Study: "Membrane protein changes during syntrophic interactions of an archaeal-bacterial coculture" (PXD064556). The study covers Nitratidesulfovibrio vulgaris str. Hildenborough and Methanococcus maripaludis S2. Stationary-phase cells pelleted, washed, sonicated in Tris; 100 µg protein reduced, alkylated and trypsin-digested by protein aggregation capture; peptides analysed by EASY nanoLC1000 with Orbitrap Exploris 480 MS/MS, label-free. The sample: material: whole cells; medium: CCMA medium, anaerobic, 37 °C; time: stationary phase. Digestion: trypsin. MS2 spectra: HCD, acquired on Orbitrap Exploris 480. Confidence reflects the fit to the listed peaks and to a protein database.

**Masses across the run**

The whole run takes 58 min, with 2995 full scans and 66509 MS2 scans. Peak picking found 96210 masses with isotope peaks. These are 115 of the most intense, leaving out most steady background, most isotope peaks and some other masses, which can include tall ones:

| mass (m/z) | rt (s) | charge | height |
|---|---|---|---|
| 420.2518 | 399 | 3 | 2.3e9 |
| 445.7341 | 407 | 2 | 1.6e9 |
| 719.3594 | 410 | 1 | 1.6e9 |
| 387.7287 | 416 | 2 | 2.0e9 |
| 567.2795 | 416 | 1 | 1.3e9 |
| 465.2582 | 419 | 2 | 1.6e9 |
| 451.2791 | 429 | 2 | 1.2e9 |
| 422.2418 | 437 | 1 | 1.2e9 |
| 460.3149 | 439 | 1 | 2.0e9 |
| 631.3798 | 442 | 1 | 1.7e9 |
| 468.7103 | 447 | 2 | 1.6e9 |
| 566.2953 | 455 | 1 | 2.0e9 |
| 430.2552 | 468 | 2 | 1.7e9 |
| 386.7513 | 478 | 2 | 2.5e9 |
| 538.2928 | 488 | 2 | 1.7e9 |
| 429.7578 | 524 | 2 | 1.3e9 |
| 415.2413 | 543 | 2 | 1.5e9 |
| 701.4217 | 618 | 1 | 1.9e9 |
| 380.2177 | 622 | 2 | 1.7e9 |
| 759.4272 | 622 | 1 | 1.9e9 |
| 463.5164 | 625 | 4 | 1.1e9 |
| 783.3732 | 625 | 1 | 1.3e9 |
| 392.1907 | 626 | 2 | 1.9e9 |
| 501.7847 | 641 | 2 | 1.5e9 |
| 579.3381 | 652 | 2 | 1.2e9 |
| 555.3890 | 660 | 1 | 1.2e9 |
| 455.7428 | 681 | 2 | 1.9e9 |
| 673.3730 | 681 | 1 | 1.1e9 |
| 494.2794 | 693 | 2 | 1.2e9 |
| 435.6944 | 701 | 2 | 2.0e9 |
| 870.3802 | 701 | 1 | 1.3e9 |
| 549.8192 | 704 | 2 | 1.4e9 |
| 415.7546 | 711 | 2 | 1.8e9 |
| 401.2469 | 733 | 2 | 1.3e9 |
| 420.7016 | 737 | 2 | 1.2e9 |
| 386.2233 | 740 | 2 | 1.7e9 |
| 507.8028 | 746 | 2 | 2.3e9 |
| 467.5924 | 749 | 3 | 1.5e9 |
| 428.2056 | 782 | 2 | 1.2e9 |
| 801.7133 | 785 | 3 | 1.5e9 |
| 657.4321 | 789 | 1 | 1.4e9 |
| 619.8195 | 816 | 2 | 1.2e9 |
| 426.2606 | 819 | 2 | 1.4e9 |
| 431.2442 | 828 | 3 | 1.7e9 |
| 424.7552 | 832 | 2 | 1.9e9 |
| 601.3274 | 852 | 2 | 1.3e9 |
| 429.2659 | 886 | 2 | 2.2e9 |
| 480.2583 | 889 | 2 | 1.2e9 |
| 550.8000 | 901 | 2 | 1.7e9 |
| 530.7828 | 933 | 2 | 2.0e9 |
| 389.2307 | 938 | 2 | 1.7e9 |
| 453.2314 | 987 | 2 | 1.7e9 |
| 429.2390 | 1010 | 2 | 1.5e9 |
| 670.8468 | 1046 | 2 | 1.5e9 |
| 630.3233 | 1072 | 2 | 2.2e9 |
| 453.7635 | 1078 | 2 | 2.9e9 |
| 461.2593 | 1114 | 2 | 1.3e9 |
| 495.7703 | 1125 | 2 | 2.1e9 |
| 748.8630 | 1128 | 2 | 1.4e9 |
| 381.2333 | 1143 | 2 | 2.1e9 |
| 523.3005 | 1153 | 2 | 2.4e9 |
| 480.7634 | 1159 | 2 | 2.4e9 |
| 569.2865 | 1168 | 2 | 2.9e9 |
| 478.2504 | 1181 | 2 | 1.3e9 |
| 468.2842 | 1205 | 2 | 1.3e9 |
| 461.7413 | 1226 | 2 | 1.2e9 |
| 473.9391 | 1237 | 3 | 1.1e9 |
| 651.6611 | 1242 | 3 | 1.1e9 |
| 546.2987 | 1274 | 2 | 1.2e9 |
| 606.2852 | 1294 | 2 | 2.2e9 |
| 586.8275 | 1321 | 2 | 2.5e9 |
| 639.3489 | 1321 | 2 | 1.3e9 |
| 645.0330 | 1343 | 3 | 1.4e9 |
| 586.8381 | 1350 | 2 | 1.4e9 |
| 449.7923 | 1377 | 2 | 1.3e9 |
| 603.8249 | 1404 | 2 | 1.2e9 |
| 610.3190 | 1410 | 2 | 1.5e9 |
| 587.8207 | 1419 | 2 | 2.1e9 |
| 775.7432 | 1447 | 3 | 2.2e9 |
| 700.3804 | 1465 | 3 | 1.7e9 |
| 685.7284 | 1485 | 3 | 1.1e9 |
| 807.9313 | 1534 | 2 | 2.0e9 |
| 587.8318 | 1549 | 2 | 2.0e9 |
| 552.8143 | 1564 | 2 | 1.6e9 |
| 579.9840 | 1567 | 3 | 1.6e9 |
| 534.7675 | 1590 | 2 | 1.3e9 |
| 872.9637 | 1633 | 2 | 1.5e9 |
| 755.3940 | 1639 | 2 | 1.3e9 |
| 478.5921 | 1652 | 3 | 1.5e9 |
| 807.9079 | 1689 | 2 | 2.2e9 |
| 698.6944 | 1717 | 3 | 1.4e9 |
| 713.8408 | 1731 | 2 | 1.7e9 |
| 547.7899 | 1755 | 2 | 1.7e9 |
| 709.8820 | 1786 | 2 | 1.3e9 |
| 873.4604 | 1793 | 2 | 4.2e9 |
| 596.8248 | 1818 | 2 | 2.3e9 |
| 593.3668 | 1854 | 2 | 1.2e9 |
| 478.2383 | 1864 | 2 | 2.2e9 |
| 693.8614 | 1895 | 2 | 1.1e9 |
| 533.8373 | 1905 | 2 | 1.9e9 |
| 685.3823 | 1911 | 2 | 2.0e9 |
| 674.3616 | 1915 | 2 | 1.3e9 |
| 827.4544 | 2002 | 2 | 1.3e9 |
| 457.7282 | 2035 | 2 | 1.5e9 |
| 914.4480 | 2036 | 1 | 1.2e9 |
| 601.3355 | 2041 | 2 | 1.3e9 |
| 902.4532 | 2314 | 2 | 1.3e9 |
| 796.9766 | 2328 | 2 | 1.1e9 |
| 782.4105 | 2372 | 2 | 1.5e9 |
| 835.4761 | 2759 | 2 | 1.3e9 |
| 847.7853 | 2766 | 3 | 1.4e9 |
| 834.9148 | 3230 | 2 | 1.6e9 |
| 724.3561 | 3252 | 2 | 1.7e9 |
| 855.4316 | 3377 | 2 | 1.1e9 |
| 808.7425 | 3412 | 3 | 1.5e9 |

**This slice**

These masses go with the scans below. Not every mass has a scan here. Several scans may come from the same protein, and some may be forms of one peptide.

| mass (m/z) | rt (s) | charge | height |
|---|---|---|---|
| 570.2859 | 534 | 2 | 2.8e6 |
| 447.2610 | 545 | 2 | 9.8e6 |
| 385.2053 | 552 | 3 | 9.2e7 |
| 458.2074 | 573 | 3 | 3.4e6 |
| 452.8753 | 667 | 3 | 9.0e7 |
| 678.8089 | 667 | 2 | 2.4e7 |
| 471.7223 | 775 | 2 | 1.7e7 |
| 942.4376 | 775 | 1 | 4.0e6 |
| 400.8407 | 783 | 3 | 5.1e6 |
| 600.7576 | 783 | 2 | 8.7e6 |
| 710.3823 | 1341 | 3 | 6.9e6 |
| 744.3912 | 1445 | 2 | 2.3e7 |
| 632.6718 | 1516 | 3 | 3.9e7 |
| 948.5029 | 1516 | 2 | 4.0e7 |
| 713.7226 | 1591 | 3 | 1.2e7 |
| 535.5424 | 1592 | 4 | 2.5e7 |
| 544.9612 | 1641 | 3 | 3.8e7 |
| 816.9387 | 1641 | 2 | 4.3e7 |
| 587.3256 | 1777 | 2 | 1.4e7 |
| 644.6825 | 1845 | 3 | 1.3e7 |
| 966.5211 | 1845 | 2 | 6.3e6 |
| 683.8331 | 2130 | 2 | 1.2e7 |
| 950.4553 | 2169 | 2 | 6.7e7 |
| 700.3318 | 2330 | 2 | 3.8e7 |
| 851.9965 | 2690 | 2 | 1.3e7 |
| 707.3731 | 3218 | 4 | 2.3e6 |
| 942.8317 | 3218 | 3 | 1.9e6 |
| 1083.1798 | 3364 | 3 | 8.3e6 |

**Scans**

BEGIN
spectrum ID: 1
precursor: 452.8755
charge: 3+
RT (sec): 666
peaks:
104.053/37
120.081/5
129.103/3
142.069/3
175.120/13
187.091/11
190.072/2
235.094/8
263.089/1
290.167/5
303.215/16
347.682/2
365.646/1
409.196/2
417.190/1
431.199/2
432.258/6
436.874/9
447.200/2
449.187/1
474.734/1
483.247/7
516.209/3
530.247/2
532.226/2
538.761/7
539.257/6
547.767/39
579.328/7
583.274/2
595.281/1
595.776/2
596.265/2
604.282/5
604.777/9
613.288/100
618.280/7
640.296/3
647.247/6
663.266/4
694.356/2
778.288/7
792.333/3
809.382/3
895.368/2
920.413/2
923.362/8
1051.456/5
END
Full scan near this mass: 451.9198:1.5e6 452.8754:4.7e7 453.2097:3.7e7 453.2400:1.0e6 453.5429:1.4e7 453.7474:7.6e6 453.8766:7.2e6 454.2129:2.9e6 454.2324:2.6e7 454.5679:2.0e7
Best match: MMERDDFEKR, 0.99
From: Tyrosine--tRNA ligase (tyrS, Q72DH6, Nitratidesulfovibrio vulgaris)
Peak annotations: 175.120 -> y1 +R; 303.215 -> y2 +K; 432.258 -> y3 +E; 579.328 -> y4 +F; 290.167 -> y4^2; 694.356 -> y5 +D; 347.682 -> y5^2; 809.382 -> y6 +D; 483.247 -> y7^2 +R; 547.767 -> y8^2 +E; 613.288 -> y9^2 +M; 409.196 -> y9^3; 263.089 -> b2 +MM; 663.266 -> b5 +ERD; 778.288 -> b6 +D; 474.734 -> y7-NH3^2; 538.761 -> y8-H2O^2; 539.257 -> y8-NH3^2; 604.282 -> y9-H2O^2; 604.777 -> y9-NH3^2; 235.094 -> a2; 447.200 -> precursor-NH3^3; 516.209 -> ERDD internal; 104.053 -> Imm-M; 120.081 -> Imm-F

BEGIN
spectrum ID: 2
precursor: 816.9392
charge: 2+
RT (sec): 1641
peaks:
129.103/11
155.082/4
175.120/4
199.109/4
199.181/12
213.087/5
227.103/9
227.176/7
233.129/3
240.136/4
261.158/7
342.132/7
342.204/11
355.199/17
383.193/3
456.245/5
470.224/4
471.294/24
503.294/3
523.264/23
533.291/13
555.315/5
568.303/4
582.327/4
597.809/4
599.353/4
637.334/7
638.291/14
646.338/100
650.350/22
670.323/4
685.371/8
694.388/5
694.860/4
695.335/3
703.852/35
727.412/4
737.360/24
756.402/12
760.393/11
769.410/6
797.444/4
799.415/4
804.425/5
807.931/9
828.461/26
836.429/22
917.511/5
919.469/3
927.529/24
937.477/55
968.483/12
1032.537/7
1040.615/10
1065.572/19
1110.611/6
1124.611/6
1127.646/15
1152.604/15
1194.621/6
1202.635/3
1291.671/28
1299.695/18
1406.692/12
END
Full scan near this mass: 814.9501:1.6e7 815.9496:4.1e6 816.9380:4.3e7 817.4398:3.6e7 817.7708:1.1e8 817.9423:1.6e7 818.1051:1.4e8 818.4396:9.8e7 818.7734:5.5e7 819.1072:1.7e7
Best match: ILDPEKTVVDFNSR, 0.99
From: Tyrosine--tRNA ligase (tyrS, Q72DH6, Nitratidesulfovibrio vulgaris)
Peak annotations: 175.120 -> y1 +R; 523.264 -> y4 +FNS; 638.291 -> y5 +D; 737.360 -> y6 +V; 836.429 -> y7 +V; 937.477 -> y8 +T; 1065.572 -> y9 +K; 533.291 -> y9^2; 1194.621 -> y10 +E; 597.809 -> y10^2; 1291.671 -> y11 +P; 646.338 -> y11^2; 1406.692 -> y12 +D; 703.852 -> y12^2; 760.393 -> y13^2 +L; 227.176 -> b2 +IL; 342.204 -> b3 +D; 568.303 -> b5 +PE; 797.444 -> b7 +KT; 1110.611 -> b10 +VVD; 919.469 -> y8-H2O; 637.334 -> y11-H2O^2; 695.335 -> y12-NH3^2; 199.181 -> a2; 807.931 -> precursor-H2O^2; 199.109 -> PE-CO internal; 213.087 -> DP internal; 227.103 -> PE internal; 342.132 -> DPE internal; 355.199 -> PEK internal; 456.245 -> PEKT internal; 470.224 -> DPEK internal; 555.315 -> PEKTV internal
Probably co-isolated: SRGDAVVAPDLAPGIDISVDKEAR/3 at m/z 817.77, with 503.294 -> y4; 756.402 -> b8; 804.425 -> y7; 917.511 -> y8; 968.483 -> b10; 1032.537 -> y9; 1152.604 -> b12; 1202.635 -> y11; 1299.695 -> y12

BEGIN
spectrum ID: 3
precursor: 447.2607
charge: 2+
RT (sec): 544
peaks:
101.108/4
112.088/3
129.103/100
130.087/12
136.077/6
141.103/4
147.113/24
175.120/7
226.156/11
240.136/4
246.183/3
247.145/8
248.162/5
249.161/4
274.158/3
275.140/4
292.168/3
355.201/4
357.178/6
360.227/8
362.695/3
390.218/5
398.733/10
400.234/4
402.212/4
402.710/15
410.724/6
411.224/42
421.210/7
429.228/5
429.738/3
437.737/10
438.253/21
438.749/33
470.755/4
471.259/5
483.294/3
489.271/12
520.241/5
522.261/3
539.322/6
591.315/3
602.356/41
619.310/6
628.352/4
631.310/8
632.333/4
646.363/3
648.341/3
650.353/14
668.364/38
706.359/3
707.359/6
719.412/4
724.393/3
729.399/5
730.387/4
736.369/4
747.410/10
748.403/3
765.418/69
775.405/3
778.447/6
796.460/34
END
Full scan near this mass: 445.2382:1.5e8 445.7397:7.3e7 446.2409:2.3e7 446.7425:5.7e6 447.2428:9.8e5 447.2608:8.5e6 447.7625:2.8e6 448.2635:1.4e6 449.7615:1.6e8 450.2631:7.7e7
Best match: KYIENVK, 0.99
From: Pyruvate formate lyase activating enzyme (HNP85_000234, A0A8T4H3Y0, Methanococcus maripaludis)
Peak annotations: 147.113 -> y1 +K; 246.183 -> y2 +V; 360.227 -> y3 +N; 489.271 -> y4 +E; 602.356 -> y5 +I; 765.418 -> y6 +Y; 292.168 -> b2 +KY; 648.341 -> b5 +IEN; 747.410 -> b6 +V; 129.103 -> y1-H2O; 130.087 -> y1-NH3; 471.259 -> y4-H2O; 274.158 -> b2-H2O; 275.140 -> b2-NH3; 631.310 -> b5-NH3; 729.399 -> b6-H2O; 730.387 -> b6-NH3; 101.108 -> a1; 719.412 -> a6; 438.253 -> precursor-H2O^2; 438.749 -> precursor-NH3^2; 357.178 -> IEN internal; 520.241 -> YIEN internal; 136.077 -> Imm-Y

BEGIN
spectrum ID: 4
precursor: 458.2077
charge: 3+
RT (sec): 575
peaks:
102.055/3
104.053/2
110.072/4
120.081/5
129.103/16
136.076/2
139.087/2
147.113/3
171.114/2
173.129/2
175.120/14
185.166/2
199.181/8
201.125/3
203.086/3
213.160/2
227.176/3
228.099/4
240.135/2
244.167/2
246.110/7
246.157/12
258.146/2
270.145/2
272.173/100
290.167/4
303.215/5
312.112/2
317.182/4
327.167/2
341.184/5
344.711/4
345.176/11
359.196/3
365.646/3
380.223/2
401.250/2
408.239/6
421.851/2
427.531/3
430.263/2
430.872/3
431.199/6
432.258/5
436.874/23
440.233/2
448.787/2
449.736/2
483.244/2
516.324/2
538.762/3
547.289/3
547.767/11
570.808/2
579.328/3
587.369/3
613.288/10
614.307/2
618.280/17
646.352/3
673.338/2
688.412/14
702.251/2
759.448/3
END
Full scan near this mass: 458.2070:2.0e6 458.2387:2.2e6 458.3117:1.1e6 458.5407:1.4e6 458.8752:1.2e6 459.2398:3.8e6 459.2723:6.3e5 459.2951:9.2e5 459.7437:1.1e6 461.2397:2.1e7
Against scan 1, the neutral mass is about 16.00 Da heavier. Shared peaks include that scan's y1, y2, y3, y4, y4^2, y7^2, y8^2 and y9^2.
Best match: M(+15.99)MERDDFEKR, 0.95
From: Tyrosine--tRNA ligase (tyrS, Q72DH6, Nitratidesulfovibrio vulgaris)
Peak annotations: 175.120 -> y1 +R; 303.215 -> y2 +K; 432.258 -> y3 +E; 579.328 -> y4 +F; 290.167 -> y4^2; 483.244 -> y7^2 +RDD; 547.767 -> y8^2 +E; 613.288 -> y9^2 +M; 538.762 -> y8-H2O^2; 436.874 -> precursor-CH4SO^3; 102.055 -> Imm-E; 104.053 -> Imm-M; 120.081 -> Imm-F

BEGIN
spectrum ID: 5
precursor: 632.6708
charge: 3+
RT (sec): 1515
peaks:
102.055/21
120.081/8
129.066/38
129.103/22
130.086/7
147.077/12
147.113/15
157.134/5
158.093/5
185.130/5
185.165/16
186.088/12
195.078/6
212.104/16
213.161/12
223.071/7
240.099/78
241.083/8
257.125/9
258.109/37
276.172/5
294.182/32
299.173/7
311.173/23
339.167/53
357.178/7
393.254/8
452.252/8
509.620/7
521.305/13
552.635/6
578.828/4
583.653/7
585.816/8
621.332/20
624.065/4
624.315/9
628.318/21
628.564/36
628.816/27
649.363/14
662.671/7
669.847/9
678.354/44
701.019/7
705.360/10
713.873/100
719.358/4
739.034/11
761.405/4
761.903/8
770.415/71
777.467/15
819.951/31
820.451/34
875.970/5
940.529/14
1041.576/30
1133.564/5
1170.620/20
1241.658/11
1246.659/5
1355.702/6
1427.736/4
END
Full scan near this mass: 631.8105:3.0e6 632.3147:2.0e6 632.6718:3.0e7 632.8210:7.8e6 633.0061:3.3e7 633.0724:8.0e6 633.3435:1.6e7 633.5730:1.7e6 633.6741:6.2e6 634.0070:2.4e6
Best match: EQVLANAETYKQQVFK, 0.99
From: Tyrosine--tRNA ligase (tyrS, Q72DH6, Nitratidesulfovibrio vulgaris)
Peak annotations: 147.113 -> y1 +K; 294.182 -> y2 +F; 393.254 -> y3 +V; 521.305 -> y4 +Q; 649.363 -> y5 +Q; 777.467 -> y6 +K; 940.529 -> y7 +Y; 1041.576 -> y8 +T; 1170.620 -> y9 +E; 585.816 -> y9^2; 1241.658 -> y10 +A; 621.332 -> y10^2; 1355.702 -> y11 +N; 678.354 -> y11^2; 713.873 -> y12^2 +A; 770.415 -> y13^2 +L; 819.951 -> y14^2 +V; 258.109 -> b2 +EQ; 357.178 -> b3 +V; 624.315 -> b11^2; 129.103 -> y1-H2O; 130.086 -> y1-NH3; 276.172 -> y2-H2O; 669.847 -> y11-NH3^2; 705.360 -> y12-NH3^2; 761.405 -> y13-H2O^2; 761.903 -> y13-NH3^2; 240.099 -> b2-H2O; 241.083 -> b2-NH3; 339.167 -> b3-H2O; 452.252 -> b4-H2O; 102.055 -> a1; 157.134 -> LA-CO internal; 158.093 -> AN-CO internal; 185.130 -> LA internal; 185.165 -> VL-CO internal; 186.088 -> AN internal; 213.161 -> VL internal; 257.125 -> QQ internal; 299.173 -> LAN internal; 120.081 -> Imm-F; 820.451 -> y14^2 isotope

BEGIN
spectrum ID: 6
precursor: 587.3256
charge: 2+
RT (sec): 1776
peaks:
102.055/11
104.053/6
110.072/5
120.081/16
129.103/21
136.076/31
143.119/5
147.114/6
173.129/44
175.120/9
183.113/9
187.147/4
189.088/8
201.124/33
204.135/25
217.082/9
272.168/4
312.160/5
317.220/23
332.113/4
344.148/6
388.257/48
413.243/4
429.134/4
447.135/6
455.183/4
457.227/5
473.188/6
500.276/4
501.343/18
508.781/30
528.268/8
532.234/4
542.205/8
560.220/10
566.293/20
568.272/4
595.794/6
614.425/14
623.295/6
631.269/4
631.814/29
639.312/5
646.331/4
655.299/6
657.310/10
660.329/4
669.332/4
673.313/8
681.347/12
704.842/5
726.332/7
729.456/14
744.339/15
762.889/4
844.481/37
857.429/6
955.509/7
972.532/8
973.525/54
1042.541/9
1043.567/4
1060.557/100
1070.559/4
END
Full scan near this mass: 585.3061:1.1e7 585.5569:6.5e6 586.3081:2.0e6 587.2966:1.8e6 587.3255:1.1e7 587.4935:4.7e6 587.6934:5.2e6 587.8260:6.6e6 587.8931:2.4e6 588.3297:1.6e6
Best match: ISEDDLIALGK, 0.99
From: Pyruvate formate lyase activating enzyme (HNP85_000234, A0A8T4H3Y0, Methanococcus maripaludis)
Peak annotations: 147.114 -> y1 +K; 204.135 -> y2 +G; 317.220 -> y3 +L; 388.257 -> y4 +A; 501.343 -> y5 +I; 614.425 -> y6 +L; 729.456 -> y7 +D; 844.481 -> y8 +D; 973.525 -> y9 +E; 1060.557 -> y10 +S; 201.124 -> b2 +IS; 560.220 -> b5 +EDD; 673.313 -> b6 +L; 857.429 -> b8 +IA; 129.103 -> y1-H2O; 955.509 -> y9-H2O; 1042.541 -> y10-H2O; 183.113 -> b2-H2O; 312.160 -> b3-H2O; 655.299 -> b6-H2O; 173.129 -> a2; 189.088 -> SE-CO internal; 217.082 -> SE internal; 332.113 -> SED internal; 344.148 -> DDL internal; 413.243 -> DLIA internal; 447.135 -> SEDD internal; 473.188 -> EDDL internal; 102.055 -> Imm-E

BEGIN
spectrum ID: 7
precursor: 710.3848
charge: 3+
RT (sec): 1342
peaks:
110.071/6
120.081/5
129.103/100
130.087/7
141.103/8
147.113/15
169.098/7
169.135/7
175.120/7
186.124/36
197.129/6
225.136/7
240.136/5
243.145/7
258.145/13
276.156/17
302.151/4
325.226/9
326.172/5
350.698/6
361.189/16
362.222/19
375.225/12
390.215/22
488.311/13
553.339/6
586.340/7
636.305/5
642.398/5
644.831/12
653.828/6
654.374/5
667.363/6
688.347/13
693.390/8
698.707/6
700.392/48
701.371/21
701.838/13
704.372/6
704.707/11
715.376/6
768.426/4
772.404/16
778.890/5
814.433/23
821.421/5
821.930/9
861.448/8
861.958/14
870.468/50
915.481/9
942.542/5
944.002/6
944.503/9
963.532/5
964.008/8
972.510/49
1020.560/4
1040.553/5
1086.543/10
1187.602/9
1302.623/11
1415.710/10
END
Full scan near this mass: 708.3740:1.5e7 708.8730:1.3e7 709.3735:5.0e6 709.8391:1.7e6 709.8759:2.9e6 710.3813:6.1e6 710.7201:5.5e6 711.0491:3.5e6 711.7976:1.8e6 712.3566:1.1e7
Best match: GKGFPVKLDTNGTNPDLVEK, 0.99
From: Pyruvate formate lyase activating enzyme (HNP85_000234, A0A8T4H3Y0, Methanococcus maripaludis)
Peak annotations: 147.113 -> y1 +K; 276.156 -> y2 +E; 375.225 -> y3 +V; 488.311 -> y4 +L; 700.392 -> y6 +PD; 350.698 -> y6^2; 814.433 -> y7 +N; 915.481 -> y8 +T; 972.510 -> y9 +G; 1086.543 -> y10 +N; 1187.602 -> y11 +T; 1302.623 -> y12 +D; 1415.710 -> y13 +L; 772.404 -> y14^2 +K; 821.930 -> y15^2 +V; 870.468 -> y16^2 +P; 944.002 -> y17^2 +F; 186.124 -> b2 +GK; 243.145 -> b3 +G; 390.215 -> b4 +F; 586.340 -> b6 +PV; 942.542 -> b9 +KLD; 715.376 -> b14^2; 821.421 -> b16^2 +PD; 129.103 -> y1-H2O; 130.087 -> y1-NH3; 258.145 -> y2-H2O; 861.958 -> y16-NH3^2; 964.008 -> y18-NH3^2; 169.098 -> b2-NH3; 225.136 -> b3-H2O; 362.222 -> a4; 704.372 -> precursor-H2O^3; 704.707 -> precursor-NH3^3; 169.135 -> PV-CO internal; 197.129 -> PV internal; 302.151 -> GFP internal; 325.226 -> PVK internal; 326.172 -> PDL internal; 553.339 -> PVKLD internal; 120.081 -> Imm-F; 944.503 -> y17^2 isotope

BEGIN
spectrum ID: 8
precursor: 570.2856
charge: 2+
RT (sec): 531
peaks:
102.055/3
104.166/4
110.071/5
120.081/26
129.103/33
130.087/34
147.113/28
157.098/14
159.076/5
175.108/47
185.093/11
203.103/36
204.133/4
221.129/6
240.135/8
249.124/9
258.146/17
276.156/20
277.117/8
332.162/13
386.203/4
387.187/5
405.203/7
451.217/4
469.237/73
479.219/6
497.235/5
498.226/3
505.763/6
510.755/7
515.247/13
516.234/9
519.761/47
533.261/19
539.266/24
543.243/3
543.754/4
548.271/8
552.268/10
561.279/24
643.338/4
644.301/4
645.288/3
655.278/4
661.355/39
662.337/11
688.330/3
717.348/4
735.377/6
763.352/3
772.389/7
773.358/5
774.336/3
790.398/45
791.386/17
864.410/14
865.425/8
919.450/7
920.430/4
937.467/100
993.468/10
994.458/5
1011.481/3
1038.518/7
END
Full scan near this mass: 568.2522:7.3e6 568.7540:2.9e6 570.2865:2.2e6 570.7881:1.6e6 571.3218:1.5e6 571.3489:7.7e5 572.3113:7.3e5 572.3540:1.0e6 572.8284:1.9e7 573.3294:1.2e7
Best match: TTFLDHFKM, 0.30
From: Uncharacterized protein (J2745_000485, A0A8T4H2H5, Methanococcus maripaludis), if the peptide is right
Peak annotations: 790.398 -> y6; 937.467 -> y7 +F; 469.237 -> y7^2; 1038.518 -> y8 +T; 519.761 -> y8^2; 203.103 -> b2 +TT; 772.389 -> y6-H2O; 387.187 -> y6-NH3^2; 919.450 -> y7-H2O; 510.755 -> y8-H2O^2; 185.093 -> b2-H2O; 332.162 -> b3-H2O; 175.108 -> a2; 561.279 -> precursor-H2O^2; 221.129 -> TF-CO internal; 249.124 -> TF internal; 110.071 -> Imm-H; 120.081 -> Imm-F

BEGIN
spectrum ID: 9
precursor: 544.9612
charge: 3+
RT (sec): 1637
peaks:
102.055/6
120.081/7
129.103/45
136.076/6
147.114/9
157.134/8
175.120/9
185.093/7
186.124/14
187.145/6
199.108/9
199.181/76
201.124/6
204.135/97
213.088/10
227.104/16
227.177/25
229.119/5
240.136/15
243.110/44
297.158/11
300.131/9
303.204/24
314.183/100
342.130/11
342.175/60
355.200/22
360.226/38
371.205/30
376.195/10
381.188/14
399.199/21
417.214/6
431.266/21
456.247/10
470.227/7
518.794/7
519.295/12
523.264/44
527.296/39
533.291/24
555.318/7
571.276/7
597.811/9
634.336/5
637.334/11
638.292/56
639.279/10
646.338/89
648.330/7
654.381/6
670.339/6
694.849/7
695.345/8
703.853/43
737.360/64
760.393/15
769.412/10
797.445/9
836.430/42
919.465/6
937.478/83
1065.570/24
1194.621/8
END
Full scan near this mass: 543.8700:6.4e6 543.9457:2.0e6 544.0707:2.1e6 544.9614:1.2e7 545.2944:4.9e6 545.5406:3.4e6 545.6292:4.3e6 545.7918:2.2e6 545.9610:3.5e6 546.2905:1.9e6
The same neutral mass as scan 2, at another charge and at about the same time. Shared peaks include scan 2's y8, y9, y9^2, y10, y10^2, y11^2, y12^2 and y13^2.
Best match: ILDPEKTVVDFNSR, 0.99
From: Tyrosine--tRNA ligase (tyrS, Q72DH6, Nitratidesulfovibrio vulgaris)
Peak annotations: 175.120 -> y1 +R; 376.195 -> y3 +NS; 523.264 -> y4 +F; 638.292 -> y5 +D; 737.360 -> y6 +V; 836.430 -> y7 +V; 937.478 -> y8 +T; 1065.570 -> y9 +K; 533.291 -> y9^2; 1194.621 -> y10 +E; 597.811 -> y10^2; 646.338 -> y11^2 +P; 703.853 -> y12^2 +D; 760.393 -> y13^2 +L; 227.177 -> b2 +IL; 797.445 -> b7; 919.465 -> y8-H2O; 637.334 -> y11-H2O^2; 694.849 -> y12-H2O^2; 695.345 -> y12-NH3^2; 199.181 -> a2; 185.093 -> DP-CO internal; 199.108 -> PE-CO internal; 201.124 -> TV internal; 213.088 -> DP internal; 227.104 -> PE internal; 229.119 -> LD internal; 342.130 -> DPE internal; 355.200 -> PEK internal; 456.247 -> PEKT internal; 470.227 -> DPEK internal; 555.318 -> PEKTV internal; 654.381 -> PEKTVV internal; 102.055 -> Imm-E; 120.081 -> Imm-F

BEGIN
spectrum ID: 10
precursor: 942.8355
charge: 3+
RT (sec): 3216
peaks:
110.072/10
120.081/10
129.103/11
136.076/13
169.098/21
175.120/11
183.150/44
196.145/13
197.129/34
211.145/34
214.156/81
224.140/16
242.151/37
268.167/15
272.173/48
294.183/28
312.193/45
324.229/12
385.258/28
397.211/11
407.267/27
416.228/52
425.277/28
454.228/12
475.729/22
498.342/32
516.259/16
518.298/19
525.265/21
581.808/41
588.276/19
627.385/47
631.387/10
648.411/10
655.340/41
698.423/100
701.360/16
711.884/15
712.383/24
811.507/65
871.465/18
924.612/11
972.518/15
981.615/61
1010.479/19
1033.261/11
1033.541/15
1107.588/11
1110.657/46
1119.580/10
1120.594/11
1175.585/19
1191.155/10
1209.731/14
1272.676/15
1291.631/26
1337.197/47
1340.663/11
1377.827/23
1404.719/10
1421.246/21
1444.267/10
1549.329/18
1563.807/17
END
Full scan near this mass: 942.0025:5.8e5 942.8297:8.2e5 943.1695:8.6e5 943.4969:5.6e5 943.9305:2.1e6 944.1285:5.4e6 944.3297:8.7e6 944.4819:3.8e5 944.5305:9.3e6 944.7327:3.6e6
Best match: HFQELGHTVIFLIGDFTGLIGDPSGR, 0.99
From: Tyrosine--tRNA ligase (tyrS, Q72DH6, Nitratidesulfovibrio vulgaris)
Peak annotations: 175.120 -> y1 +R; 416.228 -> y4 +PSG; 588.276 -> y6 +GD; 701.360 -> y7 +I; 871.465 -> y9 +GL; 972.518 -> y10 +T; 1119.580 -> y11 +F; 1291.631 -> y13 +GD; 1404.719 -> y14 +I; 475.729 -> b8^2; 525.265 -> b9^2 +V; 581.808 -> b10^2 +I; 655.340 -> b11^2 +F; 711.884 -> b12^2 +L; 516.259 -> b9-H2O^2; 110.072 -> Imm-H; 120.081 -> Imm-F; 712.383 -> b12^2 isotope

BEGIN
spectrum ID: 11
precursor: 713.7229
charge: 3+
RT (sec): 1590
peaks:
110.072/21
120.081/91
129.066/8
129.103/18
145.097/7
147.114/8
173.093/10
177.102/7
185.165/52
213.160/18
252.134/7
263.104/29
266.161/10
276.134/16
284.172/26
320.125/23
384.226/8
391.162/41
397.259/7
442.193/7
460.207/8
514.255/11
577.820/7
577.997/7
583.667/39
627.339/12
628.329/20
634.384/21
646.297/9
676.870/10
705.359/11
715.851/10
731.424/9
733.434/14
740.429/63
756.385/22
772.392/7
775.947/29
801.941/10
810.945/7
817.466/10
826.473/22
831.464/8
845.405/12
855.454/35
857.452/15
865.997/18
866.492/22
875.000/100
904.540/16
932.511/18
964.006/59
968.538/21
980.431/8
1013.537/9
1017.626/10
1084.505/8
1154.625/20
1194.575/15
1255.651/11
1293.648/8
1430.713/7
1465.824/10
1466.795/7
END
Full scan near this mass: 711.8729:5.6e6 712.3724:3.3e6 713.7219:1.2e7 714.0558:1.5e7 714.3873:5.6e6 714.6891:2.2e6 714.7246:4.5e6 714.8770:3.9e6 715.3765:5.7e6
Best match: AGFDPTAPDLHLGHTVLIHK, 0.99
From: Tyrosine--tRNA ligase (tyrS, Q72DH6, Nitratidesulfovibrio vulgaris)
Peak annotations: 147.114 -> y1 +K; 284.172 -> y2 +H; 397.259 -> y3 +I; 904.540 -> y8; 1017.626 -> y9 +L; 634.384 -> y11^2 +LH; 740.429 -> y13^2 +PD; 775.947 -> y14^2 +A; 826.473 -> y15^2 +T; 875.000 -> y16^2 +P; 932.511 -> y17^2 +D; 129.066 -> b2 +AG; 276.134 -> b3 +F; 391.162 -> b4 +D; 129.103 -> y1-H2O; 266.161 -> y2-H2O; 731.424 -> y13-H2O^2; 817.466 -> y15-H2O^2; 865.997 -> y16-H2O^2; 866.492 -> y16-NH3^2; 185.165 -> VL-CO internal; 213.160 -> VL internal; 263.104 -> FD internal; 320.125 -> GFD internal; 110.072 -> Imm-H; 120.081 -> Imm-F
Probably co-isolated: TATGEIVEIAHMR/2 at m/z 714.37, with 173.093 -> b2; 460.207 -> b5; 514.255 -> y4; 627.339 -> y5; 756.385 -> y6; 855.454 -> y7; 968.538 -> y8; 1255.651 -> y11

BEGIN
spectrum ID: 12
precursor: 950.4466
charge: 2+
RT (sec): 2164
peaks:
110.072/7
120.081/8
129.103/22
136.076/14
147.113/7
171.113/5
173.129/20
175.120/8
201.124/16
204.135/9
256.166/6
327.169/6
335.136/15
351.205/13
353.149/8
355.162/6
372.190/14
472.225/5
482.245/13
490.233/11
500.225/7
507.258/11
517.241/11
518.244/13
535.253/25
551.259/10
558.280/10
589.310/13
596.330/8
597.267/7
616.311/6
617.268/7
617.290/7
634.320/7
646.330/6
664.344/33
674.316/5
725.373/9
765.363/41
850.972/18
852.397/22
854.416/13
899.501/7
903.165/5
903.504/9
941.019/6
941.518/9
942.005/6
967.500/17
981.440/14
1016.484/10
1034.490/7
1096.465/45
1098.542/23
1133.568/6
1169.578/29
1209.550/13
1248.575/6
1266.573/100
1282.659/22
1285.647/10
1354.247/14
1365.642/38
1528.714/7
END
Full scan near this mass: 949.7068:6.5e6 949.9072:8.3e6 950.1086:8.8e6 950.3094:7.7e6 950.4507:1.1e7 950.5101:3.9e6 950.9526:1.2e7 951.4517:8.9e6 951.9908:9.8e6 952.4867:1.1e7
Best match: SLGNYVGIDESPADMFGK, 0.99
From: Tyrosine--tRNA ligase (tyrS, Q72DH6, Nitratidesulfovibrio vulgaris)
Peak annotations: 147.113 -> y1 +K; 204.135 -> y2 +G; 351.205 -> y3 +F; 482.245 -> y4 +M; 597.267 -> y5 +D; 765.363 -> y7 +PA; 852.397 -> y8 +S; 981.440 -> y9 +E; 1096.465 -> y10 +D; 1209.550 -> y11 +I; 1266.573 -> y12 +G; 1365.642 -> y13 +V; 1528.714 -> y14 +Y; 201.124 -> b2 +SL; 372.190 -> b4 +GN; 535.253 -> b5 +Y; 634.320 -> b6 +V; 129.103 -> y1-H2O; 355.162 -> b4-NH3; 517.241 -> b5-H2O; 616.311 -> b6-H2O; 617.290 -> b6-NH3; 674.316 -> b7-NH3; 173.129 -> a2; 507.258 -> a5; 171.113 -> LG internal; 335.136 -> GNY internal; 120.081 -> Imm-F; 136.076 -> Imm-Y
Probably co-isolated: SDEEGVLAMLEEGGVAHR/2 at m/z 949.95, with 175.120 -> y1; 596.330 -> y6; 725.373 -> y7; 854.416 -> y8; 967.500 -> y9; 1098.542 -> y10; 1169.578 -> y11; 1282.659 -> y12

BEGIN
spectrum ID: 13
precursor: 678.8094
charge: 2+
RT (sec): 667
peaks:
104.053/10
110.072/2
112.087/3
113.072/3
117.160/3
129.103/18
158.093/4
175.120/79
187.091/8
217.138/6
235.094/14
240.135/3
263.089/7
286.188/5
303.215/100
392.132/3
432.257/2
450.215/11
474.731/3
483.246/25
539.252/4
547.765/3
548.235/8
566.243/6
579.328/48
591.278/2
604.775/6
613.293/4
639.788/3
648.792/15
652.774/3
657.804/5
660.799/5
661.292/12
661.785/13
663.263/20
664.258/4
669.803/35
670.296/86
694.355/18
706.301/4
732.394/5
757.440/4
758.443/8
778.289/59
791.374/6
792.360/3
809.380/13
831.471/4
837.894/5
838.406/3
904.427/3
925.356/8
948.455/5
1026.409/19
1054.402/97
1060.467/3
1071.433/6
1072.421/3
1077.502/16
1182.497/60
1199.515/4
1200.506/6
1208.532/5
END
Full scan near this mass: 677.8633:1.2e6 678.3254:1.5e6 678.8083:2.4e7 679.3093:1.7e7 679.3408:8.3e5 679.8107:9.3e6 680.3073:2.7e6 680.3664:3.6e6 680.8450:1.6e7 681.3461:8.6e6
Same neutral mass as scan 1, at another charge and at about the same time. Shared peaks include that scan's y2, y3, y4, y5, y6, y7^2, y8^2 and y9^2.
Best match: MMERDDFEKR, 0.99
From: Tyrosine--tRNA ligase (tyrS, Q72DH6, Nitratidesulfovibrio vulgaris)
Peak annotations: 175.120 -> y1 +R; 303.215 -> y2 +K; 432.257 -> y3 +E; 579.328 -> y4 +F; 694.355 -> y5 +D; 809.380 -> y6 +D; 483.246 -> y7^2 +R; 547.765 -> y8^2 +E; 613.293 -> y9^2 +M; 263.089 -> b2 +MM; 392.132 -> b3 +E; 548.235 -> b4 +R; 663.263 -> b5 +D; 778.289 -> b6 +D; 925.356 -> b7 +F; 1054.402 -> b8 +E; 1182.497 -> b9 +K; 158.093 -> y1-NH3; 286.188 -> y2-NH3; 791.374 -> y6-H2O; 792.360 -> y6-NH3; 948.455 -> y7-NH3; 474.731 -> y7-NH3^2; 1077.502 -> y8-NH3; 539.252 -> y8-NH3^2; 1208.532 -> y9-NH3; 604.775 -> y9-NH3^2; 235.094 -> a2; 1026.409 -> a8; 669.803 -> precursor-H2O^2; 670.296 -> precursor-NH3^2; 104.053 -> Imm-M; 112.087 -> Imm-R-NH3

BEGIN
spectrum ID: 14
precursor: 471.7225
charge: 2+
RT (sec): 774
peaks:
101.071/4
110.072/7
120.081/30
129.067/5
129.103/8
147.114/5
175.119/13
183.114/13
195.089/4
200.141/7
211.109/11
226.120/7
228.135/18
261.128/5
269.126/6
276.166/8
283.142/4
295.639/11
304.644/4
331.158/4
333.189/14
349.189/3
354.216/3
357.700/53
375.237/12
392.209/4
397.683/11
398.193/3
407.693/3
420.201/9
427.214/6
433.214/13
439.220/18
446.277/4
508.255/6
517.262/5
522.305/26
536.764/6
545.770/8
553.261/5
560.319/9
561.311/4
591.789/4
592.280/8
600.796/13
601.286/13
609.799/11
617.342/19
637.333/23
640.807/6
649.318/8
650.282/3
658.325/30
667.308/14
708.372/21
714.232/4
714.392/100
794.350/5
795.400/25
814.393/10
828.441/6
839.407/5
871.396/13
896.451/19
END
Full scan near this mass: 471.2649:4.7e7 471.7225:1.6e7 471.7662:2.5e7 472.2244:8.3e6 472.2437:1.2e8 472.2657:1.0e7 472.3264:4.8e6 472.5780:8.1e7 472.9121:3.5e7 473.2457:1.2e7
Best match: AGFNNYEK, 0.90
From: Pyruvate formate lyase activating enzyme (HNP85_000234, A0A8T4H3Y0, Methanococcus maripaludis)
Peak annotations: 147.114 -> y1 +K; 439.220 -> y3 +YE; 553.261 -> y4 +N; 667.308 -> y5 +N; 407.693 -> y6^2 +F; 871.396 -> y7 +G; 129.067 -> b2 +AG; 129.103 -> y1-H2O; 650.282 -> y5-NH3; 101.071 -> a2; 120.081 -> Imm-F
Probably co-isolated: INPGNIGTR/2 at m/z 471.26, with 175.119 -> y1; 228.135 -> b2; 276.166 -> y2; 333.189 -> y3; 446.277 -> y4; 560.319 -> y5; 617.342 -> y6; 714.392 -> y7; 828.441 -> y8

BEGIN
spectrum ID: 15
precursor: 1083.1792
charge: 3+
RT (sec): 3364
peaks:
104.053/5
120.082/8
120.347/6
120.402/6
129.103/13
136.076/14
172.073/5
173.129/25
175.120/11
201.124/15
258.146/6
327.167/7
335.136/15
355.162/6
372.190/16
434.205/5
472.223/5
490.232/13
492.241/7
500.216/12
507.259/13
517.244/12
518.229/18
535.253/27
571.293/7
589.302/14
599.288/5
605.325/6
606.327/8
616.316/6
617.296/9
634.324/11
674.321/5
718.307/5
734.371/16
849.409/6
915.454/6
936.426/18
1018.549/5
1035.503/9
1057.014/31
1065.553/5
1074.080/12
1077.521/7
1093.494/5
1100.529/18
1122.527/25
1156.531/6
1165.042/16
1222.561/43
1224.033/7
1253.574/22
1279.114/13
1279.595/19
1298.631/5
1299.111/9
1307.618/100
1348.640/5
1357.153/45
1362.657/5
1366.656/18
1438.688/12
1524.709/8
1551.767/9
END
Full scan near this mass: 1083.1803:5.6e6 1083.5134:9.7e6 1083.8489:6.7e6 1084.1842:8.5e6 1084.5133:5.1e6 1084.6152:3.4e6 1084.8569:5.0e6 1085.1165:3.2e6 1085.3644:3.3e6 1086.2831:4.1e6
Against scan 12, this peptide measures about 1347.64 Da heavier. Shared peaks include scan 12's b2, b4, b5 and b6. Shifted by that mass: that scan's y2 to 1551.767 (y13 here).
Best match: SLGNYVGIDESPADMFGKLMSVSDELMWR, 0.99
From: Tyrosine--tRNA ligase (tyrS, Q72DH6, Nitratidesulfovibrio vulgaris)
Peak annotations: 175.120 -> y1 +R; 492.241 -> y3 +MW; 605.325 -> y4 +L; 734.371 -> y5 +E; 849.409 -> y6 +D; 936.426 -> y7 +S; 1035.503 -> y8 +V; 1122.527 -> y9 +S; 1253.574 -> y10 +M; 1366.656 -> y11 +L; 1551.767 -> y13 +GK; 915.454 -> y15^2 +MF; 1057.014 -> y18^2 +PAD; 1100.529 -> y19^2 +S; 1165.042 -> y20^2 +E; 1222.561 -> y21^2 +D; 1279.114 -> y22^2 +I; 1307.618 -> y23^2 +G; 1357.153 -> y24^2 +V; 1438.688 -> y25^2 +Y; 201.124 -> b2 +SL; 258.146 -> b3 +G; 372.190 -> b4 +N; 535.253 -> b5 +Y; 634.324 -> b6 +V; 1348.640 -> y11-H2O; 1156.531 -> y20-NH3^2; 1298.631 -> y23-H2O^2; 1299.111 -> y23-NH3^2; 355.162 -> b4-NH3; 517.244 -> b5-H2O; 518.229 -> b5-NH3; 616.316 -> b6-H2O; 617.296 -> b6-NH3; 674.321 -> b7-NH3; 173.129 -> a2; 507.259 -> a5; 606.327 -> a6; 1077.521 -> precursor-NH3^3; 172.073 -> GN internal; 335.136 -> GNY internal; 434.205 -> GNYV internal; 104.053 -> Imm-M; 120.082 -> Imm-F; 136.076 -> Imm-Y

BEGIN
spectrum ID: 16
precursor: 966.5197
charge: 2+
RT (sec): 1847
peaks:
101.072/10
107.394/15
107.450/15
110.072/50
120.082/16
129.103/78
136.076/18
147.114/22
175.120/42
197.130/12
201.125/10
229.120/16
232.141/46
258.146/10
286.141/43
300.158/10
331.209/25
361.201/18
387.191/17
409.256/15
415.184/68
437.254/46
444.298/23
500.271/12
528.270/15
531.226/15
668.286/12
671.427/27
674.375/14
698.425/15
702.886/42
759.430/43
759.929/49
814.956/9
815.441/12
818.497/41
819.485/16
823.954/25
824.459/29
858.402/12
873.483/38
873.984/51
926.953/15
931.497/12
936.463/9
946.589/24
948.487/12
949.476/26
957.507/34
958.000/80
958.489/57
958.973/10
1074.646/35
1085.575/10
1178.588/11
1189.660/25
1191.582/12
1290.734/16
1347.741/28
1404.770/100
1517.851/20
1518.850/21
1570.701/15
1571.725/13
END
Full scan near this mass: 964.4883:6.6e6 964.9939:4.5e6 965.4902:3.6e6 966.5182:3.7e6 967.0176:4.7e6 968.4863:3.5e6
Best match: ADVELGGTDQKFNLLVGR, 0.99
From: Tyrosine--tRNA ligase (tyrS, Q72DH6, Nitratidesulfovibrio vulgaris)
Peak annotations: 175.120 -> y1 +R; 232.141 -> y2 +G; 331.209 -> y3 +V; 444.298 -> y4 +L; 671.427 -> y6 +NL; 818.497 -> y7 +F; 946.589 -> y8 +K; 1074.646 -> y9 +Q; 1189.660 -> y10 +D; 1290.734 -> y11 +T; 1347.741 -> y12 +G; 674.375 -> y12^2; 1404.770 -> y13 +G; 702.886 -> y13^2; 1517.851 -> y14 +L; 759.430 -> y14^2; 823.954 -> y15^2 +E; 873.483 -> y16^2 +V; 286.141 -> b3 +ADV; 415.184 -> b4 +E; 528.270 -> b5 +L; 815.441 -> y15-NH3^2; 258.146 -> a3; 387.191 -> a4; 500.271 -> a5; 957.507 -> precursor-H2O^2; 958.000 -> precursor-NH3^2; 201.125 -> VE-CO internal; 229.120 -> VE internal; 300.158 -> ELG internal; 101.072 -> Imm-Q; 120.082 -> Imm-F; 759.929 -> y14^2 isotope; 824.459 -> y15^2 isotope; 873.984 -> y16^2 isotope; 1518.850 -> y14 isotope

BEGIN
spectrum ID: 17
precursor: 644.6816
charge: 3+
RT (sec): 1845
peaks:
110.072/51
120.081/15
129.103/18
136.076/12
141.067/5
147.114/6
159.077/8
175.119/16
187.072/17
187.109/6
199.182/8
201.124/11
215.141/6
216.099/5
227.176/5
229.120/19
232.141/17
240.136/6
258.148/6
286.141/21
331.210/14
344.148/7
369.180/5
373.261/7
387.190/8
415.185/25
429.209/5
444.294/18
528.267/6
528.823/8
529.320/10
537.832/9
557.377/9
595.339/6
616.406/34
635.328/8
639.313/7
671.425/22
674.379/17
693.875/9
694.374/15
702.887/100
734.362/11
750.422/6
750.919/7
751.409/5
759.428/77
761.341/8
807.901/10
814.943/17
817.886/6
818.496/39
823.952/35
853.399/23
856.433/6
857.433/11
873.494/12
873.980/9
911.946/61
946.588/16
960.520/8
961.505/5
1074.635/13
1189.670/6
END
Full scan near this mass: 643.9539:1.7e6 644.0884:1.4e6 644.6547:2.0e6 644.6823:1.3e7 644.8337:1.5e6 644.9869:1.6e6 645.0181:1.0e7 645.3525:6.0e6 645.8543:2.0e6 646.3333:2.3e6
Same neutral mass as scan 16, at another charge and at about the same time. Recurring here: that scan's y8, y9, y10, y12^2, y13^2, y14^2, y15^2 and y16^2.
Best match: ADVELGGTDQKFNLLVGR, 0.99
From: Tyrosine--tRNA ligase (tyrS, Q72DH6, Nitratidesulfovibrio vulgaris)
Peak annotations: 175.119 -> y1 +R; 232.141 -> y2 +G; 331.210 -> y3 +V; 444.294 -> y4 +L; 557.377 -> y5 +L; 671.425 -> y6 +N; 818.496 -> y7 +F; 946.588 -> y8 +K; 1074.635 -> y9 +Q; 537.832 -> y9^2; 1189.670 -> y10 +D; 595.339 -> y10^2; 674.379 -> y12^2 +GT; 702.887 -> y13^2 +G; 759.428 -> y14^2 +L; 823.952 -> y15^2 +E; 873.494 -> y16^2 +V; 187.072 -> b2 +AD; 286.141 -> b3 +V; 415.185 -> b4 +E; 528.267 -> b5 +L; 529.320 -> y9-NH3^2; 693.875 -> y13-H2O^2; 694.374 -> y13-NH3^2; 750.422 -> y14-H2O^2; 750.919 -> y14-NH3^2; 814.943 -> y15-H2O^2; 159.077 -> a2; 258.148 -> a3; 387.190 -> a4; 199.182 -> LL-CO internal; 201.124 -> VE-CO internal; 216.099 -> GGT internal; 227.176 -> LL internal; 229.120 -> VE internal; 344.148 -> DVE internal; 120.081 -> Imm-F

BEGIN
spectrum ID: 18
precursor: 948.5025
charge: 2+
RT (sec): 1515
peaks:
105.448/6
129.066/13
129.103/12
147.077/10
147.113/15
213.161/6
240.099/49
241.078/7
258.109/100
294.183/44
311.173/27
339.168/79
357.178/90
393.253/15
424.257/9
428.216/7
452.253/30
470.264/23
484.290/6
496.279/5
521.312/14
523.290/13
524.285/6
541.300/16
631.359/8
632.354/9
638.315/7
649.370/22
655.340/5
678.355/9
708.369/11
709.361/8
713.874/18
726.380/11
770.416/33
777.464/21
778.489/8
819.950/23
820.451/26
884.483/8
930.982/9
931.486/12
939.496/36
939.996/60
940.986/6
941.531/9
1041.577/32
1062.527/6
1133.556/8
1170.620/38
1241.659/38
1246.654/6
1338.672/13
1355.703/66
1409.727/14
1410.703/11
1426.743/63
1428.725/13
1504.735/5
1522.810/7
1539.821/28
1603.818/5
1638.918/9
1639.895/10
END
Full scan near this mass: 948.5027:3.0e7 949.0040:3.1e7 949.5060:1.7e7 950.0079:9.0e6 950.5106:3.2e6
The same neutral mass as scan 5, at another charge and at about the same time. The peaks in common include that scan's y8, y9, y10, y11, y11^2, y12^2, y13^2 and y14^2.
Best match: EQVLANAETYKQQVFK, 0.99
From: Tyrosine--tRNA ligase (tyrS, Q72DH6, Nitratidesulfovibrio vulgaris)
Peak annotations: 147.113 -> y1 +K; 294.183 -> y2 +F; 393.253 -> y3 +V; 521.312 -> y4 +Q; 649.370 -> y5 +Q; 777.464 -> y6 +K; 1041.577 -> y8 +TY; 1170.620 -> y9 +E; 1241.659 -> y10 +A; 1355.703 -> y11 +N; 678.355 -> y11^2; 1426.743 -> y12 +A; 713.874 -> y12^2; 1539.821 -> y13 +L; 770.416 -> y13^2; 819.950 -> y14^2 +V; 258.109 -> b2 +EQ; 357.178 -> b3 +V; 470.264 -> b4 +L; 541.300 -> b5 +A; 655.340 -> b6 +N; 726.380 -> b7 +A; 129.103 -> y1-H2O; 1338.672 -> y11-NH3; 1522.810 -> y13-NH3; 240.099 -> b2-H2O; 339.168 -> b3-H2O; 452.253 -> b4-H2O; 523.290 -> b5-H2O; 638.315 -> b6-NH3; 708.369 -> b7-H2O; 709.361 -> b7-NH3; 939.496 -> precursor-H2O^2; 939.996 -> precursor-NH3^2; 213.161 -> VL internal; 484.290 -> KQQV internal; 820.451 -> y14^2 isotope

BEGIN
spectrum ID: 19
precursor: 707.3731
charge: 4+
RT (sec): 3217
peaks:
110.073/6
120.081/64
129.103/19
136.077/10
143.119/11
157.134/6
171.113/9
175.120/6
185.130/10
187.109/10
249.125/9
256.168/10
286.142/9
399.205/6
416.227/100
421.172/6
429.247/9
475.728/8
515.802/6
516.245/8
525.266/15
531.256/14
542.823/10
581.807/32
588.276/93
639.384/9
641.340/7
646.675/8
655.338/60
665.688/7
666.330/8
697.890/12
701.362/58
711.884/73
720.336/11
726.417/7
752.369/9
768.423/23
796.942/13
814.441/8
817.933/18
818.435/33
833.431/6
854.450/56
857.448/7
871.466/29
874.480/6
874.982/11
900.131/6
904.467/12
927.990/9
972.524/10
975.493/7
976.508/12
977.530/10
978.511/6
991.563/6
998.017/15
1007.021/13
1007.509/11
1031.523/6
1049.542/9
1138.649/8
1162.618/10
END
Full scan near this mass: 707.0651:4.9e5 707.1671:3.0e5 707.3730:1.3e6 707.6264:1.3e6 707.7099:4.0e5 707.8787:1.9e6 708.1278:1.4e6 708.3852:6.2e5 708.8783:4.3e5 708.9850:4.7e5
Same neutral mass as scan 10, in a different charge state and at about the same time. Recurring here: that scan's b11^2, b12^2, y1, y4, y6, y7, y9 and y10.
Best match: HFQELGHTVIFLIGDFTGLIGDPSGR, 0.99
From: Tyrosine--tRNA ligase (tyrS, Q72DH6, Nitratidesulfovibrio vulgaris)
Peak annotations: 175.120 -> y1 +R; 416.227 -> y4 +PSG; 531.256 -> y5 +D; 588.276 -> y6 +G; 701.362 -> y7 +I; 814.441 -> y8 +L; 871.466 -> y9 +G; 972.524 -> y10 +T; 475.728 -> b8^2; 525.266 -> b9^2 +V; 1162.618 -> b10 +I; 581.807 -> b10^2; 655.338 -> b11^2 +F; 711.884 -> b12^2 +L; 768.423 -> b13^2 +I; 796.942 -> b14^2 +G; 854.450 -> b15^2 +D; 927.990 -> b16^2 +F; 978.511 -> b17^2 +T; 1007.021 -> b18^2 +G; 399.205 -> y4-NH3; 1031.523 -> b9-H2O; 998.017 -> b18-H2O^2; 143.119 -> LG-CO internal; 171.113 -> LG internal; 249.125 -> FT internal; 286.142 -> IGD internal; 421.172 -> GDFT internal; 110.073 -> Imm-H; 120.081 -> Imm-F
Probably co-isolated: GVVVASTTEEAVAALDEIMGR/3 at m/z 706.70, with 256.168 -> b3; 720.336 -> y6; 904.467 -> y8; 975.493 -> y9

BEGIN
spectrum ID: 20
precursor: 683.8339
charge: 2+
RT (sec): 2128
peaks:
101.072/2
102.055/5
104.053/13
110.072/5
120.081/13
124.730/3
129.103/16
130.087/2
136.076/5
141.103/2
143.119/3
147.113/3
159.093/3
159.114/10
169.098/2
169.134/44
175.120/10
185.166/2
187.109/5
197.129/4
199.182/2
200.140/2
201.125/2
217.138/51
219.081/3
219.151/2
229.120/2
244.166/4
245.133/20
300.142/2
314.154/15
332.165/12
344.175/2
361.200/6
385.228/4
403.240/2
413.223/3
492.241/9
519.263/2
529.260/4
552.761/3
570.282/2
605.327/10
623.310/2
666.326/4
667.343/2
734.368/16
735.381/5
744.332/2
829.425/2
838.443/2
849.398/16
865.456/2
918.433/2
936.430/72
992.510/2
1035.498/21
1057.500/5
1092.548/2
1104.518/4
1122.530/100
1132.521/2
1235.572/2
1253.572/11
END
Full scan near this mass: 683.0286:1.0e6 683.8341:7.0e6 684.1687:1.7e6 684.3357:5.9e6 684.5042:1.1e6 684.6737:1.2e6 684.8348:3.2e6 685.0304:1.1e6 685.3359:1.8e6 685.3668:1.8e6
Compared with scan 15, this peptide measures about 1880.86 Da lighter. The peaks in common include that scan's y3, y4, y5, y6, y7, y8, y9 and y10.
Best match: LMSVSDELMWR, 0.99
From: Tyrosine--tRNA ligase (tyrS, Q72DH6, Nitratidesulfovibrio vulgaris)
Peak annotations: 175.120 -> y1 +R; 361.200 -> y2 +W; 492.241 -> y3 +M; 605.327 -> y4 +L; 734.368 -> y5 +E; 849.398 -> y6 +D; 936.430 -> y7 +S; 1035.498 -> y8 +V; 1122.530 -> y9 +S; 1253.572 -> y10 +M; 245.133 -> b2 +LM; 332.165 -> b3 +S; 344.175 -> y2-NH3; 1104.518 -> y9-H2O; 552.761 -> y9-H2O^2; 1235.572 -> y10-H2O; 314.154 -> b3-H2O; 413.223 -> b4-H2O; 744.332 -> b7-H2O; 217.138 -> a2; 159.114 -> SV-CO internal; 169.098 -> SV-H2O internal; 187.109 -> SV internal; 219.081 -> MS internal; 102.055 -> Imm-E; 104.053 -> Imm-M; 159.093 -> Imm-W

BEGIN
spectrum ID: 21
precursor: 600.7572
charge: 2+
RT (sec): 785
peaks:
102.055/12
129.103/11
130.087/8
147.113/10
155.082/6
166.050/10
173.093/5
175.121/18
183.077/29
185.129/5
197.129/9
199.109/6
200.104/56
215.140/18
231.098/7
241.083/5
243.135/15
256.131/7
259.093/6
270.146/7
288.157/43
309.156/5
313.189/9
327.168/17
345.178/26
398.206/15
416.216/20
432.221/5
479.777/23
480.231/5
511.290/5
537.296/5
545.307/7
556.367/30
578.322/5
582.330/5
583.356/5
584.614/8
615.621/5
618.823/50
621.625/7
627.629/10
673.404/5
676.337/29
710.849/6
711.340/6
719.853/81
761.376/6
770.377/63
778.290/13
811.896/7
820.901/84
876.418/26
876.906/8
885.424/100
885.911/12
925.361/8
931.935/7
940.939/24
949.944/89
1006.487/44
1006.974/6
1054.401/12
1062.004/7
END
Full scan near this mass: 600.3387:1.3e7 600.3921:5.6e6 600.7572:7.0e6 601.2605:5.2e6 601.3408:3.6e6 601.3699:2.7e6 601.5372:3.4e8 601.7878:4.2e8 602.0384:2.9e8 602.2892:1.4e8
Against scan 13, this peptide measures about 156.10 Da lighter. Recurring here: scan 13's b6, b7 and b8. Moved by the same mass: that scan's y2 to 147.113 (y1 here).
Best match: MMERDDFEK, 0.90
From: Tyrosine--tRNA ligase (tyrS, Q72DH6, Nitratidesulfovibrio vulgaris)
Peak annotations: 147.113 -> y1 +K; 778.290 -> b6; 925.361 -> b7 +F; 1054.401 -> b8 +E; 129.103 -> y1-H2O; 130.087 -> y1-NH3; 102.055 -> Imm-E

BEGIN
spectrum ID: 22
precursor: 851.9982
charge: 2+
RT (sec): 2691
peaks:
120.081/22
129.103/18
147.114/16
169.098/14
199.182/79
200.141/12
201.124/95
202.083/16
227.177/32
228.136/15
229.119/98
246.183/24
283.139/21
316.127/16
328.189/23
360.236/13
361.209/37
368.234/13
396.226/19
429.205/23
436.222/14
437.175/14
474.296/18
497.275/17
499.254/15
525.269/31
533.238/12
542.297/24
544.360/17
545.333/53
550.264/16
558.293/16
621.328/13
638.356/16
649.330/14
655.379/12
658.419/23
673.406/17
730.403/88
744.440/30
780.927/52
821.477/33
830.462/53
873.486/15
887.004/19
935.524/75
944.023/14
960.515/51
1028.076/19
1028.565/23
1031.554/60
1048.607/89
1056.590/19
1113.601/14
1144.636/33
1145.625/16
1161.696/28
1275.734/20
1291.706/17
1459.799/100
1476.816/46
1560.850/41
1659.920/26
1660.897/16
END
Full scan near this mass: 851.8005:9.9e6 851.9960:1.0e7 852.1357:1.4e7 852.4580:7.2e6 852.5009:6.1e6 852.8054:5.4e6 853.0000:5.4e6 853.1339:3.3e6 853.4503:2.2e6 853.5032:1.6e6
Best match: LISNNLLNYIAIDVK, 0.99
From: Pyruvate formate lyase activating enzyme (HNP85_000234, A0A8T4H3Y0, Methanococcus maripaludis)
Peak annotations: 147.114 -> y1 +K; 246.183 -> y2 +V; 361.209 -> y3 +D; 474.296 -> y4 +I; 545.333 -> y5 +A; 658.419 -> y6 +I; 821.477 -> y7 +Y; 935.524 -> y8 +N; 1048.607 -> y9 +L; 1161.696 -> y10 +L; 1275.734 -> y11 +N; 1476.816 -> y13 +SN; 227.177 -> b2 +LI; 542.297 -> b5 +SNN; 655.379 -> b6 +L; 129.103 -> y1-H2O; 1459.799 -> y13-NH3; 730.403 -> y13-NH3^2; 525.269 -> b5-NH3; 638.356 -> b6-NH3; 199.182 -> a2; 200.141 -> NL-CO internal; 201.124 -> IS internal; 202.083 -> SN internal; 228.136 -> NL internal; 316.127 -> SNN internal
Probably co-isolated: DLVNGPANIVTPAFLASEAEALGRK/3 at m/z 851.79, with 229.119 -> b2; 328.189 -> b3; 360.236 -> y3; 499.254 -> b5; 544.360 -> y5; 673.406 -> y6; 744.440 -> y7; 873.486 -> y8; 960.515 -> y9; 1031.554 -> y10; 1144.636 -> y11; 1291.706 -> y12; 1560.850 -> y15; 1659.920 -> y16

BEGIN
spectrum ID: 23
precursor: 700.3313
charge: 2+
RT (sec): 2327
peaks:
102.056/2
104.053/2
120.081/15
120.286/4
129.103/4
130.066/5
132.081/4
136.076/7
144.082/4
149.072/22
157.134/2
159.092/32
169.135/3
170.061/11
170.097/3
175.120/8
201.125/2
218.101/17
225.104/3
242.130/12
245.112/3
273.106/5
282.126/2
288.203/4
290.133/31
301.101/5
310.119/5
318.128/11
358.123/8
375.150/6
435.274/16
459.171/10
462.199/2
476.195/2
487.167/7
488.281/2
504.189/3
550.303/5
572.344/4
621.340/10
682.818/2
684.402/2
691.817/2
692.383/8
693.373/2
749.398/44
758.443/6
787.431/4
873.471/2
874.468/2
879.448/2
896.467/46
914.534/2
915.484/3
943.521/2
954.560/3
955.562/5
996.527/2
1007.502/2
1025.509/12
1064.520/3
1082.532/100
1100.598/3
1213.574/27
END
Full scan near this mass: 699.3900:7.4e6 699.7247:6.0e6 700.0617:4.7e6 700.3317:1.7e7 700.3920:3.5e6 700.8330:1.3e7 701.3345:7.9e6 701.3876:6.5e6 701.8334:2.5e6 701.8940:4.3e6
Best match: WMGEFGAADFIR, 0.99
From: Tyrosine--tRNA ligase (tyrS, Q72DH6, Nitratidesulfovibrio vulgaris)
Peak annotations: 175.120 -> y1 +R; 288.203 -> y2 +I; 435.274 -> y3 +F; 550.303 -> y4 +D; 621.340 -> y5 +A; 692.383 -> y6 +A; 749.398 -> y7 +G; 896.467 -> y8 +F; 1025.509 -> y9 +E; 1082.532 -> y10 +G; 1213.574 -> y11 +M; 318.128 -> b2 +WM; 375.150 -> b3 +G; 504.189 -> b4 +E; 879.448 -> y8-NH3; 1007.502 -> y9-H2O; 1064.520 -> y10-H2O; 290.133 -> a2; 476.195 -> a4; 691.817 -> precursor-NH3^2; 102.056 -> Imm-E; 104.053 -> Imm-M; 120.081 -> Imm-F; 159.092 -> Imm-W

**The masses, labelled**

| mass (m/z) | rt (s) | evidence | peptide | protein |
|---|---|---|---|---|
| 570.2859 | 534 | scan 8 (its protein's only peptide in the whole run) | TTFLDHFKM (only a guess) | Uncharacterized protein (A0A8T4H2H5), if the peptide is right (rests on one peptide) |
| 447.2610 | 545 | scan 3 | KYIENVK | Pyruvate formate lyase activating enzyme (A0A8T4H3Y0) |
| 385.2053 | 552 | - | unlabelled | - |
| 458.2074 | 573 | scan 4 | M(+15.99)MERDDFEKR | tyrS |
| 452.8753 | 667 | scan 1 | MMERDDFEKR | tyrS |
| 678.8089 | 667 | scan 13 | MMERDDFEKR | tyrS |
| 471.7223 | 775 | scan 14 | AGFNNYEK | Pyruvate formate lyase activating enzyme (A0A8T4H3Y0) |
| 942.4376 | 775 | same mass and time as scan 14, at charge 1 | AGFNNYEK | Pyruvate formate lyase activating enzyme (A0A8T4H3Y0) |
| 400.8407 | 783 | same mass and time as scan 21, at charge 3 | MMERDDFEK | tyrS |
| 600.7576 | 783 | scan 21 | MMERDDFEK | tyrS |
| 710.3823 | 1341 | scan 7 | GKGFPVKLDTNGTNPDLVEK | Pyruvate formate lyase activating enzyme (A0A8T4H3Y0) |
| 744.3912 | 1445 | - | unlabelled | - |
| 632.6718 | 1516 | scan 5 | EQVLANAETYKQQVFK | tyrS |
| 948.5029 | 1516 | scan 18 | EQVLANAETYKQQVFK | tyrS |
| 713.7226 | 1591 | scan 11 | AGFDPTAPDLHLGHTVLIHK | tyrS |
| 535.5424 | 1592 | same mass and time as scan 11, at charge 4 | AGFDPTAPDLHLGHTVLIHK | tyrS |
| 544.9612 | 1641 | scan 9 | ILDPEKTVVDFNSR | tyrS |
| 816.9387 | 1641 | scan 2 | ILDPEKTVVDFNSR | tyrS |
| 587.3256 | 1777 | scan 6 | ISEDDLIALGK | Pyruvate formate lyase activating enzyme (A0A8T4H3Y0) |
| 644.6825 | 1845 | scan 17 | ADVELGGTDQKFNLLVGR | tyrS |
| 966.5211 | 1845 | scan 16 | ADVELGGTDQKFNLLVGR | tyrS |
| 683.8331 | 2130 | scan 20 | LMSVSDELMWR | tyrS |
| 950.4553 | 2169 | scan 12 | SLGNYVGIDESPADMFGK | tyrS |
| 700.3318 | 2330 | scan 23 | WMGEFGAADFIR | tyrS |
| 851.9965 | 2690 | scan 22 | LISNNLLNYIAIDVK | Pyruvate formate lyase activating enzyme (A0A8T4H3Y0) |
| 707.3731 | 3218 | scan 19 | HFQELGHTVIFLIGDFTGLIGDPSGR | tyrS |
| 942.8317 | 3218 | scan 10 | HFQELGHTVIFLIGDFTGLIGDPSGR | tyrS |
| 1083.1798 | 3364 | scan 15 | SLGNYVGIDESPADMFGKLMSVSDELMWR | tyrS |

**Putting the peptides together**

- Scans 1, 2, 4, 5, 9, 10, 11, 12, 13, 15, 16, 17, 18, 19, 20, 21 and 23: 11 peptides of Tyrosine--tRNA ligase (tyrS, Q72DH6, Nitratidesulfovibrio vulgaris). These scans cover residues 38-57, 60-85, 95-136, 146-155, 182-199 and 230-258 of its 398 residues.
- Scans 3, 6, 7, 14 and 22: 5 peptides of Pyruvate formate lyase activating enzyme (HNP85_000234, A0A8T4H3Y0, Methanococcus maripaludis). These scans cover residues 87-129, 205-215 and 219-225 of its 236 residues.